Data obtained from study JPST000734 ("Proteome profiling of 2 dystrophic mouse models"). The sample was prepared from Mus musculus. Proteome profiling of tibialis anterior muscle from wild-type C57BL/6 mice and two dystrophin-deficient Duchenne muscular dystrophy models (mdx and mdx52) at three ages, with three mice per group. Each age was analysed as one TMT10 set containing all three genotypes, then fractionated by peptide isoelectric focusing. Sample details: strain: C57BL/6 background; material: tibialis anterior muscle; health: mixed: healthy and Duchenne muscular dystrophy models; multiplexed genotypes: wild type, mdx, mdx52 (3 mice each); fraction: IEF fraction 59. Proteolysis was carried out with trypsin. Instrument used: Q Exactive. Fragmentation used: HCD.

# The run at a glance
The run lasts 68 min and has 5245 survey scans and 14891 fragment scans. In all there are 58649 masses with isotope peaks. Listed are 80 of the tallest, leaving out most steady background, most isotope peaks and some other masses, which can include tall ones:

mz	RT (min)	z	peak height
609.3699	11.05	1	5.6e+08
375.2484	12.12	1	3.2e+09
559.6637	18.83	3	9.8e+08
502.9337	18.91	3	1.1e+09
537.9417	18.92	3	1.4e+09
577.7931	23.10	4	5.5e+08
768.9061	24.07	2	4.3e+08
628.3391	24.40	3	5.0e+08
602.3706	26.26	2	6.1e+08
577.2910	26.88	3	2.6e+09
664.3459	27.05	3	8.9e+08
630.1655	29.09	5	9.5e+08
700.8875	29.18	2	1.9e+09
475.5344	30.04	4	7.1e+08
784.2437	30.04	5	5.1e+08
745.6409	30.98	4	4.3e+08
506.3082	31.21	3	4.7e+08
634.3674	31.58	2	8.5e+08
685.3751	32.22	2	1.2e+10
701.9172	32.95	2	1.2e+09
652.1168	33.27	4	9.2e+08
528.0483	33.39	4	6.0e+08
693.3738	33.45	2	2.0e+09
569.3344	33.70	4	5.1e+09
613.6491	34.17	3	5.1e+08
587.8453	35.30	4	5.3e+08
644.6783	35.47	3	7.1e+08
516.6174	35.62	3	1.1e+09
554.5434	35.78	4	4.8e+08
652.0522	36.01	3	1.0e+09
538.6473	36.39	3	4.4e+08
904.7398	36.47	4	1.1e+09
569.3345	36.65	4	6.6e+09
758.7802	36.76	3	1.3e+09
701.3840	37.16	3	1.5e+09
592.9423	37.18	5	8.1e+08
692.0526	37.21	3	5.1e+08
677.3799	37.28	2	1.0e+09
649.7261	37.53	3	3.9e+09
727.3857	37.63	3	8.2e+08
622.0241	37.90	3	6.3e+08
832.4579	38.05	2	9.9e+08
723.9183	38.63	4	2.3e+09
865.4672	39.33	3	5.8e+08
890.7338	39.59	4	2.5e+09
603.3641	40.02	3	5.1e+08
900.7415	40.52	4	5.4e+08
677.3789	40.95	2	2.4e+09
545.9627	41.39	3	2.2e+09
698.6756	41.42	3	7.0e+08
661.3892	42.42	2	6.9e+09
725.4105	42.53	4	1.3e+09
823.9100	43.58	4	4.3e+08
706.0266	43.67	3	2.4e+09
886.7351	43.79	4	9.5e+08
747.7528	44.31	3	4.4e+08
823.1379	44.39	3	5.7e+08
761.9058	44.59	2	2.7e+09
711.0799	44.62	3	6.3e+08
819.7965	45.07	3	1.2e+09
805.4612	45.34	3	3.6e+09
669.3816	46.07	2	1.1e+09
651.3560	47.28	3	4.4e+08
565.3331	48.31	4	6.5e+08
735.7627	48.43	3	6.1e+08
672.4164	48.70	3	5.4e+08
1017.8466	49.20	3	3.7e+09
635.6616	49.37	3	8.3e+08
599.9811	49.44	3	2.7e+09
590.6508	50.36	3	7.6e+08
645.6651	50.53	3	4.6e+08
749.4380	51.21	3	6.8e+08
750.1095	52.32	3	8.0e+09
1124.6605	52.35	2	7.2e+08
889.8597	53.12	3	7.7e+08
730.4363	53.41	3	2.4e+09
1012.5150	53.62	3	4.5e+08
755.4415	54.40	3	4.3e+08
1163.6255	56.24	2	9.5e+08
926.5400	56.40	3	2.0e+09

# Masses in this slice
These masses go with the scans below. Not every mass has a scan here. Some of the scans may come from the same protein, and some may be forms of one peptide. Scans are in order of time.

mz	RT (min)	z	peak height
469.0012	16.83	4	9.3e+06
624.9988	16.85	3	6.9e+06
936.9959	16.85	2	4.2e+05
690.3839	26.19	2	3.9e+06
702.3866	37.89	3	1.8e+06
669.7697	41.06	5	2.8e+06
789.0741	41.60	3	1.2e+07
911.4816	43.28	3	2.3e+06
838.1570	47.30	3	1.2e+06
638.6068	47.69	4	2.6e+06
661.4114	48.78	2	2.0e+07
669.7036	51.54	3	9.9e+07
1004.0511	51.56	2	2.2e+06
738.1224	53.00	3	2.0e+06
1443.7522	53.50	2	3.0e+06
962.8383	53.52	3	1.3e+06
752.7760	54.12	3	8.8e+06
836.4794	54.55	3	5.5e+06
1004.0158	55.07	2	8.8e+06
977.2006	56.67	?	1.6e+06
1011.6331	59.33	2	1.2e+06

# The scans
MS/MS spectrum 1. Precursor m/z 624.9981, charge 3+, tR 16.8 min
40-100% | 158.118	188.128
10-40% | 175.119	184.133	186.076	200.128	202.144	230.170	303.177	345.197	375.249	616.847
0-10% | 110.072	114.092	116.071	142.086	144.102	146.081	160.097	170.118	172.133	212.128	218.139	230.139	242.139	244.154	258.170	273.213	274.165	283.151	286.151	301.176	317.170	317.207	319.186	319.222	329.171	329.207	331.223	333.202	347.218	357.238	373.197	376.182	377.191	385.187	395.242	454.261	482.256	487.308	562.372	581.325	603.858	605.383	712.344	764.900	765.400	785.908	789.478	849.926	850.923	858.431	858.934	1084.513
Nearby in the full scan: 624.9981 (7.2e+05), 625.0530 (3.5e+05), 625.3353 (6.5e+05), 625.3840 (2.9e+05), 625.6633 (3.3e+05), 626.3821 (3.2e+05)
ID: (tmt)-DHTEGLSDK(tmt)EQR [99%]
Protein: Methylmalonic aciduria type A homolog, mitochondrial (Mmaa, Q8C7H1)
Peak identities: 230.17 (whole tag); 345.20 (b1); 303.18 (y2); 175.12 (y1); 395.24 (y4(2+)); 482.26 (b2); 110.07 (immonium H); 765.40 (y11(2+)+i); 764.90 (y11(2+)); 1084.51 (b8); 789.48 (y4); 385.19 (b5(2+)); 286.15 (y2-17); 712.34 (b4); 581.33 (y8(2+)); 454.26 (a2); 785.91 (b10(2+)); 376.18 (b5-18(2+)); 283.15 (b3-18(2+))

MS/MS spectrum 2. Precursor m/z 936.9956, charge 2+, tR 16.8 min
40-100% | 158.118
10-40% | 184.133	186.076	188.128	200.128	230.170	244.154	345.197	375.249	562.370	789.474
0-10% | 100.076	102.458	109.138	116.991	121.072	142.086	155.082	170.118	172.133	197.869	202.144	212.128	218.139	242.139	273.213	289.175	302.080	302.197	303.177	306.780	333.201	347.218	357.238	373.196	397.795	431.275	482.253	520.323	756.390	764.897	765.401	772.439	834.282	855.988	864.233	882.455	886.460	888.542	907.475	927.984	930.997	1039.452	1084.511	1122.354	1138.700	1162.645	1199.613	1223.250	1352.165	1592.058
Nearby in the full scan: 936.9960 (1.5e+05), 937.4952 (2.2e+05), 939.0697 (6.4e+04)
Same neutral mass as scan 1, at another charge and at about the same time. Recurring here: that scan's b1, b2, b8, y2, y4 and y11(2+).
ID: (tmt)-DHTEGLSDK(tmt)EQR [90%]
Protein: Methylmalonic aciduria type A homolog, mitochondrial (Mmaa, Q8C7H1)
Peak identities: 345.20 (b1); 789.47 (y4); 230.17 (whole tag); 1084.51 (b8); 303.18 (y2); 765.40 (y11(2+)+i); 927.98 (p-18(2+)); 482.25 (b2); 764.90 (y11(2+)); 756.39 (y11-17(2+)); 882.46 (b6); 772.44 (y4-17)

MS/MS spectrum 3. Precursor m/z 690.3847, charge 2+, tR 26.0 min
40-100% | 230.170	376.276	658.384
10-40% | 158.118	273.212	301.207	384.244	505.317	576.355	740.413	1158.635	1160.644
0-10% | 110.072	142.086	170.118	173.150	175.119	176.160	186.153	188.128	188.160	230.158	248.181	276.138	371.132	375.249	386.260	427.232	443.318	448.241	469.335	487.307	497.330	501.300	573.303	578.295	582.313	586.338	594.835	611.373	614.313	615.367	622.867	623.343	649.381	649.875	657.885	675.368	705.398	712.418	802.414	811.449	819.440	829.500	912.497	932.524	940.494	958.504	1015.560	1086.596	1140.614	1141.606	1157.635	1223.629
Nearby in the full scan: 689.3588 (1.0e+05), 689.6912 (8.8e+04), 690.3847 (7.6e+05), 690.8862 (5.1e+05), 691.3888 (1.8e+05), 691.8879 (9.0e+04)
ID: (tmt)-AM(ox)LNEAEK(tmt) [99%]
Protein: Microtubule-actin cross-linking factor 1, isoforms 1/2/3/4 (Macf1, Q9QXZ0)
Peak identities: 658.38 (p-64(2+)); 230.17 (whole tag); 376.28 (y1); 301.21 (b1); 576.36 (y3); 384.24 (b2-64); 273.21 (a1); 505.32 (y2); 740.41 (b5-64); 497.33 (b3-64); 487.31 (y2-18); 940.49 (b7-64); 1015.56 (y7-64); 819.44 (y5); 611.37 (b4-64); 811.45 (b6-64); 932.52 (y6); 705.40 (y4); 802.41 (y5-17); 448.24 (b2); 675.37 (b4)

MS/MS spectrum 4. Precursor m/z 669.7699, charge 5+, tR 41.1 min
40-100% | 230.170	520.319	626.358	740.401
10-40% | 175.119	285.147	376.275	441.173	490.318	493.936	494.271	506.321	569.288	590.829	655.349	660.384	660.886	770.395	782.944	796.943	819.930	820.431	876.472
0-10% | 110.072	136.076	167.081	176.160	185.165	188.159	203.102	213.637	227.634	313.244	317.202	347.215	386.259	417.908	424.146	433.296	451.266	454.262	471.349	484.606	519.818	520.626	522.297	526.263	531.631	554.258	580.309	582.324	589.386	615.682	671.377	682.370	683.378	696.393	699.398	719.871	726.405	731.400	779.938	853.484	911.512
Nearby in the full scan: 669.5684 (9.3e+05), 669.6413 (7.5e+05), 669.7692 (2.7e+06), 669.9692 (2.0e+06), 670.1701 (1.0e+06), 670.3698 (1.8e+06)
ID: (tmt)-SHDLK(tmt)PN(deam)GGNILVTEENK(tmt)EEYIR isolated at M+1 [90%]
Protein: E3 ubiquitin-protein ligase Itchy (Itch, Q8C863)
Peak identities: 520.32 (b5(2+)); 740.40 (b10(2+)); 230.17 (whole tag); 626.36 (b7(2+)); 820.43 (y11(2+)+i); 770.40 (y10(2+)); 569.29 (b3); 819.93 (y11(2+)); 441.17 (internal-PN(deam)GGN); 175.12 (y1); 494.27 (b10(3+)+i); 493.94 (b10(3+)); 285.15 (b3(2+)); 796.94 (b11(2+)); 876.47 (y12(2+)); 655.35 (y8(2+)); 590.83 (y7(2+)); 719.87 (y9(2+)); 451.27 (y3); 347.22 (b5(3+)); 580.31 (y4); 110.07 (immonium H); 853.48 (b12(2+)); 471.35 (internal-LK(tmt)); 531.63 (b11(3+)); 683.38 (b9(2+)); 317.20 (b1); 136.08 (immonium Y); 454.26 (b2); 731.40 (b10-18(2+)); 682.37 (b4); 227.63 (b2(2+)); 417.91 (b7(3+)); 554.26 (internal-PN(deam)GGNI)

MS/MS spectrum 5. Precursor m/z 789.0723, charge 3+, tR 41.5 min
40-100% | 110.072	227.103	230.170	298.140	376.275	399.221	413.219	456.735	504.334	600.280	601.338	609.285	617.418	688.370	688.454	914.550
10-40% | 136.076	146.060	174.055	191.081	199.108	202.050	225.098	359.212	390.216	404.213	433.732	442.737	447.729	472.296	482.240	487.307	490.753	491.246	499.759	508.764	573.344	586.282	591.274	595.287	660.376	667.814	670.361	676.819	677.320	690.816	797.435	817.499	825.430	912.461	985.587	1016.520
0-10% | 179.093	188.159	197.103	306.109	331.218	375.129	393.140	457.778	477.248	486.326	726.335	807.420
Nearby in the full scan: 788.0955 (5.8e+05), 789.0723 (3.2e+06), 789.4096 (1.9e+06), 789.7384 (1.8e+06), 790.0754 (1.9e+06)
ID: (tmt)-ELESHSSW(diox)YAPEALQK(tmt) [90%]
Protein: Stromal interaction molecule 1 (Stim1, P70302)
Peak identities: 376.28 (y1); 601.34 (b3); 110.07 (immonium H); 914.55 (y6); 230.17 (whole tag); 688.37 (b4); 609.29 (b8(2+)); 504.33 (y2); 600.28 (b8-18(2+)); 456.74 (b6(2+)); 617.42 (y3); 413.22 (b5(2+)); 298.14 (internal-APE); 688.45 (y4); 227.10 (internal-PE); 491.25 (b7-18(2+)); 447.73 (b6-18(2+)); 359.21 (b1); 825.43 (b5); 199.11 (internal-PE-28); 472.30 (b2); 487.31 (y2-17); 670.36 (b4-18); 404.21 (b5-18(2+)); 225.10 (internal-SH); 817.50 (y5); 690.82 (b9(2+)); 797.44 (a5); 985.59 (y7); 573.34 (a3); 660.38 (a4); 912.46 (b6); 136.08 (immonium Y); 197.10 (internal-SH-28); 306.11 (internal-SW(diox)); 726.34 (b10(2+)); 375.13 (internal-SSW(diox)-18); 331.22 (a1); 807.42 (b5-18); 393.14 (internal-SSW(diox)); 486.33 (y2-18); 457.78 (y6(2+))

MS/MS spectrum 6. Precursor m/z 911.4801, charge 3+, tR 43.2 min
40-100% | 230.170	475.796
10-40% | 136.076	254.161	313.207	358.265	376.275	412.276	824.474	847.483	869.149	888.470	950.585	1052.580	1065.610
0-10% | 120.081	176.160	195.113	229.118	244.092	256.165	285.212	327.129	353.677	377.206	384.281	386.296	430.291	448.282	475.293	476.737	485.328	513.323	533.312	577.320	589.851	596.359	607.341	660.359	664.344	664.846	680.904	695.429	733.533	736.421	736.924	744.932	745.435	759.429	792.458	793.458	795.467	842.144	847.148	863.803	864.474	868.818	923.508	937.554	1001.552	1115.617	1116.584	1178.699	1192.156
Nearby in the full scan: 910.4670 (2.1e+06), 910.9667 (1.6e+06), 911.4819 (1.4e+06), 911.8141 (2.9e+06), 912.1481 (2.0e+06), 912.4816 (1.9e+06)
ID: (tmt)-M(diox)VTMVEIDQM(ox)VIDGC(cam)K(tmt)K(tmt) [15%]; alternatively (tmt)-MVTM(diox)VEIDQM(ox)VIDGC(cam)K(tmt)K(tmt) [15%]; alternatively (tmt)-M(diox)VTM(ox)VEIDQMVIDGC(cam)K(tmt)K(tmt) [10%]
Too few site-determining ions to place the modification firmly.
Protein: Spermine synthase (Sms, P97355), if the peptide is right
Peak identities for the first candidate: 475.80 (y4(2+)); 230.17 (whole tag); 950.59 (y4); 376.28 (y1); 1065.61 (y5); 358.27 (y1-18); 1178.70 (y6); 589.85 (y6(2+)); 533.31 (y5(2+)); 733.53 (y2)

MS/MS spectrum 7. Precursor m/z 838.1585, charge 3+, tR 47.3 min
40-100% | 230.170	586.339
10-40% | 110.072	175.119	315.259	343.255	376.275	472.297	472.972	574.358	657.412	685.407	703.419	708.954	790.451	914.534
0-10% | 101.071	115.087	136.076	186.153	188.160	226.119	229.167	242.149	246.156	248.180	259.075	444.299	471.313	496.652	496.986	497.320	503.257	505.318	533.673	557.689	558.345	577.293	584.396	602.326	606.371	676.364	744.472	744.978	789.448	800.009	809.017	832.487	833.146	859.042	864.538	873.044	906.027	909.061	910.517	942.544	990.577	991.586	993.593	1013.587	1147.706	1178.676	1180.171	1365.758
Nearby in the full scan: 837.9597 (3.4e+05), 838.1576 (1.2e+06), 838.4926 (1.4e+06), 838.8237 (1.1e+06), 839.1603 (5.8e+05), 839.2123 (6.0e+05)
ID: (tmt)-LENVPQLNLDK(tmt)SPTEK(tmt) [99%]
Protein: Poly(ADP-ribose) glycohydrolase (Parg, O88622)
Peak identities: 230.17 (whole tag); 586.34 (b3); 376.28 (y1); 574.36 (y6(2+)); 685.41 (b4); 657.41 (a4); 703.42 (y4); 472.30 (b2); 343.26 (b1); 914.53 (y12(2+)); 315.26 (a1); 790.45 (y5); 226.12 (internal-PQ); 910.52 (b6); 558.35 (a3); 444.30 (a2); 101.07 (immonium Q); 1365.76 (b10); 505.32 (y2); 906.03 (y12-17(2+)); 1147.71 (y6); 242.15 (internal-QL); 606.37 (y3); 832.49 (p-17(3+))

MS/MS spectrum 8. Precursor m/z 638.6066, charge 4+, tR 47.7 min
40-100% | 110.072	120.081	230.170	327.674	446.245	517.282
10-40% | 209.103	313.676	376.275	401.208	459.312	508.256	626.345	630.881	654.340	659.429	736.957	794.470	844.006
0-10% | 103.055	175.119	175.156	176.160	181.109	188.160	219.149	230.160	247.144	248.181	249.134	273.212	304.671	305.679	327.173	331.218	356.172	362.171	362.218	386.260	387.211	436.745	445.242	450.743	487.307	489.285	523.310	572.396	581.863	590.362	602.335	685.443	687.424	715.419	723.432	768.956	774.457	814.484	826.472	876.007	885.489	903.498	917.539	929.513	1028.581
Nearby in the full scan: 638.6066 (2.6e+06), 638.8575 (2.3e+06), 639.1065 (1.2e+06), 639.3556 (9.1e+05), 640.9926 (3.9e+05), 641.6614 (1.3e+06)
ID: (tmt)-TDAHFVDVIK(tmt)EDSLM(ox)K(tmt) [99%]
Protein: Adenylate cyclase type 9 (Adcy9, P51830)
Peak identities: 110.07 (immonium H); 517.28 (b3); 327.67 (b4(2+)); 446.25 (b2); 120.08 (immonium F); 230.17 (whole tag); 654.34 (b4); 508.26 (b7(2+)); 401.21 (b5(2+)); 659.43 (y4-64); 794.47 (y10-64(2+)); 459.31 (y2-64); 376.28 (y1); 736.96 (y9-64(2+)); 844.01 (y11-64(2+)); 209.10 (internal-AH); 626.35 (a4); 219.15 (internal-FV-28); 489.29 (a3); 572.40 (y3-64); 362.17 (internal-FVD); 774.46 (y5-64); 331.22 (b1); 903.50 (y6-64); 715.42 (internal-IK(tmt)ED); 181.11 (internal-AH-28); 768.96 (y9(2+)); 450.74 (b6(2+)); 602.34 (internal-K(tmt)ED); 362.22 (y4(2+)); 356.17 (internal-AHF); 523.31 (y2); 723.43 (y4); 685.44 (internal-DVIK(tmt)); 876.01 (y11(2+)); 487.31 (internal-K(tmt)E); 247.14 (internal-FV); 826.47 (y10(2+))

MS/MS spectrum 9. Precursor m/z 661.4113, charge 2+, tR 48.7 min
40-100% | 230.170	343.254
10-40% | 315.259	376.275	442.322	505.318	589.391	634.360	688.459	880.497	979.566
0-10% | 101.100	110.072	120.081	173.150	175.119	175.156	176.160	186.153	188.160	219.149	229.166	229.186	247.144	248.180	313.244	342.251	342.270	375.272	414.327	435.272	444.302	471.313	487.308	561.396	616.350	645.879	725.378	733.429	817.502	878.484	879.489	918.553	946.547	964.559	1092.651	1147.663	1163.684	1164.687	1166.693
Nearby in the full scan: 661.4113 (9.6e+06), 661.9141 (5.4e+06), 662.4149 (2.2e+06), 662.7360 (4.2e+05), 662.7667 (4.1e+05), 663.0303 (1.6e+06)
ID: (tmt)-LVFVEEK(tmt) [99%]
Protein: Sentrin-specific protease 8 (Senp8, Q9D2Z4)
Peak identities: 230.17 (whole tag); 343.25 (b1); 442.32 (b2); 315.26 (a1); 589.39 (b3); 376.28 (y1); 880.50 (y5); 505.32 (y2); 634.36 (y3); 688.46 (b4); 979.57 (y6); 733.43 (y4); 414.33 (a2); 817.50 (b5); 561.40 (a3); 946.55 (b6); 616.35 (y3-18); 120.08 (immonium F); 487.31 (y2-18); 247.14 (internal-VF); 219.15 (internal-VF-28); 918.55 (a6)

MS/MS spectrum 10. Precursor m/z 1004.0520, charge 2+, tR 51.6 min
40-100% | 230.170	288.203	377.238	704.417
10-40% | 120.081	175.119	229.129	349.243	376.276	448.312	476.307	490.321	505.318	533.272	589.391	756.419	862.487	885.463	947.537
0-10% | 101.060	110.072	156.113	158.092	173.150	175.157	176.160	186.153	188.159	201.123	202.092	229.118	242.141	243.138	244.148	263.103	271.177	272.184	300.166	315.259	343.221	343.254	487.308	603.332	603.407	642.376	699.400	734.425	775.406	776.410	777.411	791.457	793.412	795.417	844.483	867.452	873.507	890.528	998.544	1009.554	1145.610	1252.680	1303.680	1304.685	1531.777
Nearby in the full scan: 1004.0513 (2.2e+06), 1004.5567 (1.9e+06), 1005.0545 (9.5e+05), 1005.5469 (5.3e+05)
ID: (tmt)-FVLDSAFLEGGHEK(tmt) [99%]
Protein: Prolyl-tRNA synthetase associated domain-containing protein 1 (Prorsd1, Q9D820)
Peak identities: 230.17 (whole tag); 377.24 (b1); 704.42 (b4); 376.28 (y1); 476.31 (b2); 349.24 (a1); 756.42 (y5); 505.32 (y2); 120.08 (immonium F); 589.39 (b3); 862.49 (b6); 448.31 (a2); 885.46 (y6); 642.38 (y3); 1009.55 (b7); 110.07 (immonium H); 699.40 (y4); 998.54 (y7); 1304.69 (y10+i); 1303.68 (y10); 867.45 (y6-18); 201.12 (internal-LD-28); 1145.61 (y8); 487.31 (y2-18); 229.12 (internal-LD); 844.48 (b6-18)

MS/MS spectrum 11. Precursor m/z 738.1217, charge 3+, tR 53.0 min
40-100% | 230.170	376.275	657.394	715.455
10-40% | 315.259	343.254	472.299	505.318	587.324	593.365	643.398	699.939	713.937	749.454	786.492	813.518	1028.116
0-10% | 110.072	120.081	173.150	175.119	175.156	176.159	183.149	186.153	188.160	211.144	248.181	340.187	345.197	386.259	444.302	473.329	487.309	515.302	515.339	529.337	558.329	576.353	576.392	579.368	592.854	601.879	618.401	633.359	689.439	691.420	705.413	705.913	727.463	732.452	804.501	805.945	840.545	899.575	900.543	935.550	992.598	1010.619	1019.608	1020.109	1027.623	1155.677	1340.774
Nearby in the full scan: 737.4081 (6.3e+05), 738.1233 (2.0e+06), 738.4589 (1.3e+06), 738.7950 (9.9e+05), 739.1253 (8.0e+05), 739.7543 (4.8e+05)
ID: (tmt)-LEDLK(tmt)QQLAPLEK(tmt) [99%]
Protein: Calcium uniporter protein, mitochondrial (Mcu, Q3UMR5)
Peak identities: 230.17 (whole tag); 715.46 (y4); 376.28 (y1); 657.39 (b7(2+)); 587.32 (b3); 713.94 (b8(2+)); 505.32 (y2); 786.49 (y5); 472.30 (b2); 749.45 (b9(2+)); 593.37 (b6(2+)); 343.25 (b1); 315.26 (a1); 813.52 (y10(2+)); 529.34 (b5(2+)); 618.40 (y3); 899.58 (y6); 487.31 (y2-18); 211.14 (internal-PL); 183.15 (internal-PL-28); 732.45 (p-17(3+)); 340.19 (internal-PLE); 727.46 (internal-LK(tmt)QQ); 444.30 (a2); 935.55 (y12(2+))

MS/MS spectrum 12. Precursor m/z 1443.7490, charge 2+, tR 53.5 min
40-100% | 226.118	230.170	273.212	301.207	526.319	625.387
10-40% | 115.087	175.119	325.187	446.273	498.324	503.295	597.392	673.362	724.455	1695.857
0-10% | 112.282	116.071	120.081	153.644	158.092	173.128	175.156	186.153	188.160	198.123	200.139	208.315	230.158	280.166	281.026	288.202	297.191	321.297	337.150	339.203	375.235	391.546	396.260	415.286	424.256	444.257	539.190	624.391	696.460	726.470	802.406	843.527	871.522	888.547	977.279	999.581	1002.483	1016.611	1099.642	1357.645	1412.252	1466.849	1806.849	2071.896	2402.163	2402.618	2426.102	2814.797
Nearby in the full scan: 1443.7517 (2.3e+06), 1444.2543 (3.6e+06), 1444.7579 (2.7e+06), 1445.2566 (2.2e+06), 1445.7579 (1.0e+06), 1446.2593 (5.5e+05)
ID: (tmt)-APQVVFQQPLQNLQAEEGSM(ox)ASLR [90%]
Protein: Obscurin (Obscn, A2AAJ9)
Peak identities: 230.17 (whole tag); 301.21 (b1); 526.32 (b3); 226.12 (internal-PQ); 273.21 (a1); 625.39 (b4); 325.19 (internal-PQV); 597.39 (a4); 724.46 (b5); 175.12 (y1); 498.32 (a3); 446.27 (y4); 673.36 (y7-64); 1695.86 (y16-64); 999.58 (b7); 120.08 (immonium F); 696.46 (a5); 871.52 (b6); 802.41 (y8-64); 424.26 (internal-PQVV); 375.24 (y3); 288.20 (y2); 1002.48 (y10-64); 198.12 (internal-PQ-28); 158.09 (y1-17); 843.53 (a6); 339.20 (internal-QPL)

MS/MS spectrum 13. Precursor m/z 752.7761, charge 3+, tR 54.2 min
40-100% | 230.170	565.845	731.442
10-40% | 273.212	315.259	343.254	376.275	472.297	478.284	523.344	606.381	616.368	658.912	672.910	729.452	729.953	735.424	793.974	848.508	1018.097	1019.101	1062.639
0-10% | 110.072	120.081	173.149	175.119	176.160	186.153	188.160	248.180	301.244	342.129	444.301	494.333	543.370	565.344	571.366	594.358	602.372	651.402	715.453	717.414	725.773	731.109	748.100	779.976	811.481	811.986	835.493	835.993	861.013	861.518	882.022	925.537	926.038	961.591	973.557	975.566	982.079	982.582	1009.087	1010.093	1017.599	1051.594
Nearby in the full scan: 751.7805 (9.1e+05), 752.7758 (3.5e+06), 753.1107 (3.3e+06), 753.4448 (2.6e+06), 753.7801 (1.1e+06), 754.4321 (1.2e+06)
ID: (tmt)-LEVSK(tmt)DTLLEM(ox)FK(tmt) [99%]
Protein: Threonine--tRNA ligase 2, cytoplasmic (Tars3, Q8BLY2)
Peak identities: 230.17 (whole tag); 731.44 (p-64(3+)); 565.85 (b6(2+)); 472.30 (b2); 606.38 (y3-64); 376.28 (y1); 672.91 (b8(2+)); 523.34 (y2); 343.25 (b1); 616.37 (b7(2+)); 735.42 (y4-64); 315.26 (a1); 729.95 (b9(2+)+i); 848.51 (y5-64); 729.45 (b9(2+)); 793.97 (b10(2+)); 1062.64 (y7-64); 571.37 (b3); 120.08 (immonium F); 444.30 (a2); 961.59 (y6-64); 543.37 (a3)

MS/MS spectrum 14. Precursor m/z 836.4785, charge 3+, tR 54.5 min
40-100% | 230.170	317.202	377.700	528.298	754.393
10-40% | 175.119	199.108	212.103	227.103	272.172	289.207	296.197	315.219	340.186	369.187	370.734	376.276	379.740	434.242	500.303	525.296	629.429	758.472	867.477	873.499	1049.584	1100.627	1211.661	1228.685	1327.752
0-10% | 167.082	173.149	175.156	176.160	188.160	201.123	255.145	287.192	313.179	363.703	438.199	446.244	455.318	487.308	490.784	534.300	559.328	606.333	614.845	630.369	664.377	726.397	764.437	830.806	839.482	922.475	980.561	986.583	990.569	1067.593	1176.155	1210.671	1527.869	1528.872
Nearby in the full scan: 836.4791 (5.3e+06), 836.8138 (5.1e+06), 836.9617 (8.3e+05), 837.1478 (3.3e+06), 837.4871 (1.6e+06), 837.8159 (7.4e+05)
ID: (tmt)-SPNPELLSLVQNLDEK(tmt)PR [99%]
Protein: Synaptopodin 2-like protein (Synpo2l, Q8BWB1)
Peak identities: 230.17 (whole tag); 528.30 (b3); 754.39 (b5); 317.20 (b1); 379.74 (y4(2+)); 227.10 (internal-PE); 867.48 (b6); 758.47 (y4); 289.21 (a1); 340.19 (internal-PEL); 272.17 (y2); 212.10 (internal-PN); 199.11 (internal-PE-28); 175.12 (y1); 629.43 (y3); 873.50 (y5); 1049.58 (b8-18); 1327.75 (y9); 1100.63 (y7); 1211.66 (y8-17); 1228.69 (y8); 370.73 (y4-18(2+)); 315.22 (y3(2+)); 500.30 (a3); 980.56 (b7); 986.58 (y6); 1528.87 (y11+i); 1067.59 (b8); 487.31 (internal-EK(tmt)); 1527.87 (y11); 455.32 (internal-K(tmt)P); 726.40 (a5); 201.12 (internal-LS); 990.57 (y15(2+)); 664.38 (y9(2+)); 614.85 (y8(2+)); 438.20 (internal-PNPE); 839.48 (a6); 255.15 (y2-17); 830.81 (p-17(3+)); 1210.67 (y8-18); 606.33 (y8-17(2+)); 764.44 (y11(2+))

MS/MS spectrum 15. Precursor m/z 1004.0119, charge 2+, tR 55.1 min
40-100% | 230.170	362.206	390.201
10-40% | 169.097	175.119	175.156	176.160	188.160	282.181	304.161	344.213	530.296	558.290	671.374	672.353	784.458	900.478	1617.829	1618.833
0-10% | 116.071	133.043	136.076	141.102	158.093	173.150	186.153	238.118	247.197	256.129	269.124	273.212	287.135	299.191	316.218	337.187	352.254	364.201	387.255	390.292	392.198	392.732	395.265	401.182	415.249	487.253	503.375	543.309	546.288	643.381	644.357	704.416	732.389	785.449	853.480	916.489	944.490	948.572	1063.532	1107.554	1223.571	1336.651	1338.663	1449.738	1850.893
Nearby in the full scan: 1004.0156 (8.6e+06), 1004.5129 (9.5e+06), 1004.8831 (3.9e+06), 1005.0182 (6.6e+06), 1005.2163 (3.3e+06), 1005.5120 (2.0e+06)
ID: (tmt)-C(cam)PALLC(cam)YPASVLEER [99%]
Protein: Transcription termination factor 2, mitochondrial (Mterf2, Q8BKY8)
Peak identities: 230.17 (whole tag); 362.21 (a1); 390.20 (b1); 558.29 (b3); 671.37 (b4); 304.16 (y2); 175.12 (y1); 169.10 (internal-PA); 1618.83 (y14+i); 900.48 (y8); 784.46 (b5); 530.30 (a3); 1617.83 (y14); 282.18 (internal-PAL); 643.38 (a4); 1223.57 (y10); 944.49 (b6); 141.10 (internal-PA-28); 136.08 (immonium Y); 238.12 (internal-PAS-18); 1336.65 (y11); 1063.53 (y9); 158.09 (y1-17); 487.25 (b2); 1107.55 (b7); 256.13 (internal-PAS); 287.14 (y2-17); 546.29 (y4); 916.49 (a6); 732.39 (y6); 1449.74 (y12); 395.27 (internal-PALL); 133.04 (immonium C(cam))

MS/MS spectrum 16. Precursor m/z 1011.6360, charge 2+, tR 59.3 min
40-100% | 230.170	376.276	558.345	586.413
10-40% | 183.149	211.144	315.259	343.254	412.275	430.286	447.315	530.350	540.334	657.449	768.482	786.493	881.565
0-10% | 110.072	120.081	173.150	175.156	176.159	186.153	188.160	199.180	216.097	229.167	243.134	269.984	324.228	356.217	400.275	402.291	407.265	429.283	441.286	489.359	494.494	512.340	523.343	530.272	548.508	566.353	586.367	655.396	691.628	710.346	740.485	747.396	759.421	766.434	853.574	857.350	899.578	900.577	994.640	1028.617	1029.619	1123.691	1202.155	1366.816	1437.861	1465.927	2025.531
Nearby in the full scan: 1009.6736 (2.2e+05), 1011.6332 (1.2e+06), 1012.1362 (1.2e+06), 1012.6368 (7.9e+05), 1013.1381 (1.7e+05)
ID: (tmt)-LSQPILLELEAPLK(tmt) [99%]
Protein: Serine/threonine-protein phosphatase PP1-alpha catalytic subunit (Ppp1ca, P62137) (or a close relative)
Peak identities: 230.17 (whole tag); 586.41 (y3); 558.35 (b3); 376.28 (y1); 430.29 (b2); 343.25 (b1); 315.26 (a1); 657.45 (y4); 768.48 (b5); 530.35 (a3); 183.15 (internal-PI-28); 881.57 (b6); 540.33 (b3-18); 412.28 (b2-18); 211.14 (internal-PI); 786.49 (y5); 1123.69 (b8); 655.40 (b4); 402.29 (a2); 740.49 (a5); 489.36 (y2); 324.23 (internal-PIL); 1029.62 (y7+i); 899.58 (y6); 1028.62 (y7); 243.13 (internal-LE); 356.22 (internal-LLE); 566.35 (internal-PILLE); 853.57 (a6); 216.10 (internal-SQ)

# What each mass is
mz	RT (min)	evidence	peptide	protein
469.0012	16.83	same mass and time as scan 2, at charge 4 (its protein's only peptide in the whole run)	(tmt)-DHTEGLSDK(tmt)EQR	Mmaa (rests on one peptide)
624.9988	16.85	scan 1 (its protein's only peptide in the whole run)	(tmt)-DHTEGLSDK(tmt)EQR	Mmaa (rests on one peptide)
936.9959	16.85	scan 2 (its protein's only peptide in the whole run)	(tmt)-DHTEGLSDK(tmt)EQR	Mmaa (rests on one peptide)
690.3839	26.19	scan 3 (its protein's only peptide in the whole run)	(tmt)-AM(ox)LNEAEK(tmt)	Macf1 (rests on one peptide)
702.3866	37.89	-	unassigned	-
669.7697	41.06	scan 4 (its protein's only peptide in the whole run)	(tmt)-SHDLK(tmt)PN(deam)GGNILVTEENK(tmt)EEYIR isolated at M+1	Itch (rests on one peptide)
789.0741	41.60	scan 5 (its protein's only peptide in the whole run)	(tmt)-ELESHSSW(diox)YAPEALQK(tmt)	Stim1 (rests on one peptide)
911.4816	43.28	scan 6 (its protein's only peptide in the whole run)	(tmt)-M(diox)VTMVEIDQM(ox)VIDGC(cam)K(tmt)K(tmt) (only a guess)	Sms, if the peptide is right (rests on one peptide)
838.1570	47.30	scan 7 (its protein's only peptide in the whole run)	(tmt)-LENVPQLNLDK(tmt)SPTEK(tmt)	Parg (rests on one peptide)
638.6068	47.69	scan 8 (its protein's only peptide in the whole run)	(tmt)-TDAHFVDVIK(tmt)EDSLM(ox)K(tmt)	Adcy9 (rests on one peptide)
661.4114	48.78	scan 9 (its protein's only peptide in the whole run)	(tmt)-LVFVEEK(tmt)	Senp8 (rests on one peptide)
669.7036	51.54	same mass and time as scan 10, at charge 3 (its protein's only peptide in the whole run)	(tmt)-FVLDSAFLEGGHEK(tmt)	Prorsd1 (rests on one peptide)
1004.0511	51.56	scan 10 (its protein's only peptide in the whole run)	(tmt)-FVLDSAFLEGGHEK(tmt)	Prorsd1 (rests on one peptide)
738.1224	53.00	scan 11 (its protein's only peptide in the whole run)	(tmt)-LEDLK(tmt)QQLAPLEK(tmt)	Mcu (rests on one peptide)
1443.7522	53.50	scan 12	(tmt)-APQVVFQQPLQNLQAEEGSM(ox)ASLR	Obscn
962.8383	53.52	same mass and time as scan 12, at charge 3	(tmt)-APQVVFQQPLQNLQAEEGSM(ox)ASLR	Obscn
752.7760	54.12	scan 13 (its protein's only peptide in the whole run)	(tmt)-LEVSK(tmt)DTLLEM(ox)FK(tmt)	Tars3 (rests on one peptide)
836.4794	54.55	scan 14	(tmt)-SPNPELLSLVQNLDEK(tmt)PR	Synpo2l
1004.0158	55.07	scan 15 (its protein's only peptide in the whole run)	(tmt)-C(cam)PALLC(cam)YPASVLEER	Mterf2 (rests on one peptide)
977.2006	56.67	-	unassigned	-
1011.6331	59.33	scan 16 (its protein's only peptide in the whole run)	(tmt)-LSQPILLELEAPLK(tmt)	Ppp1ca (or a close relative) (rests on one peptide)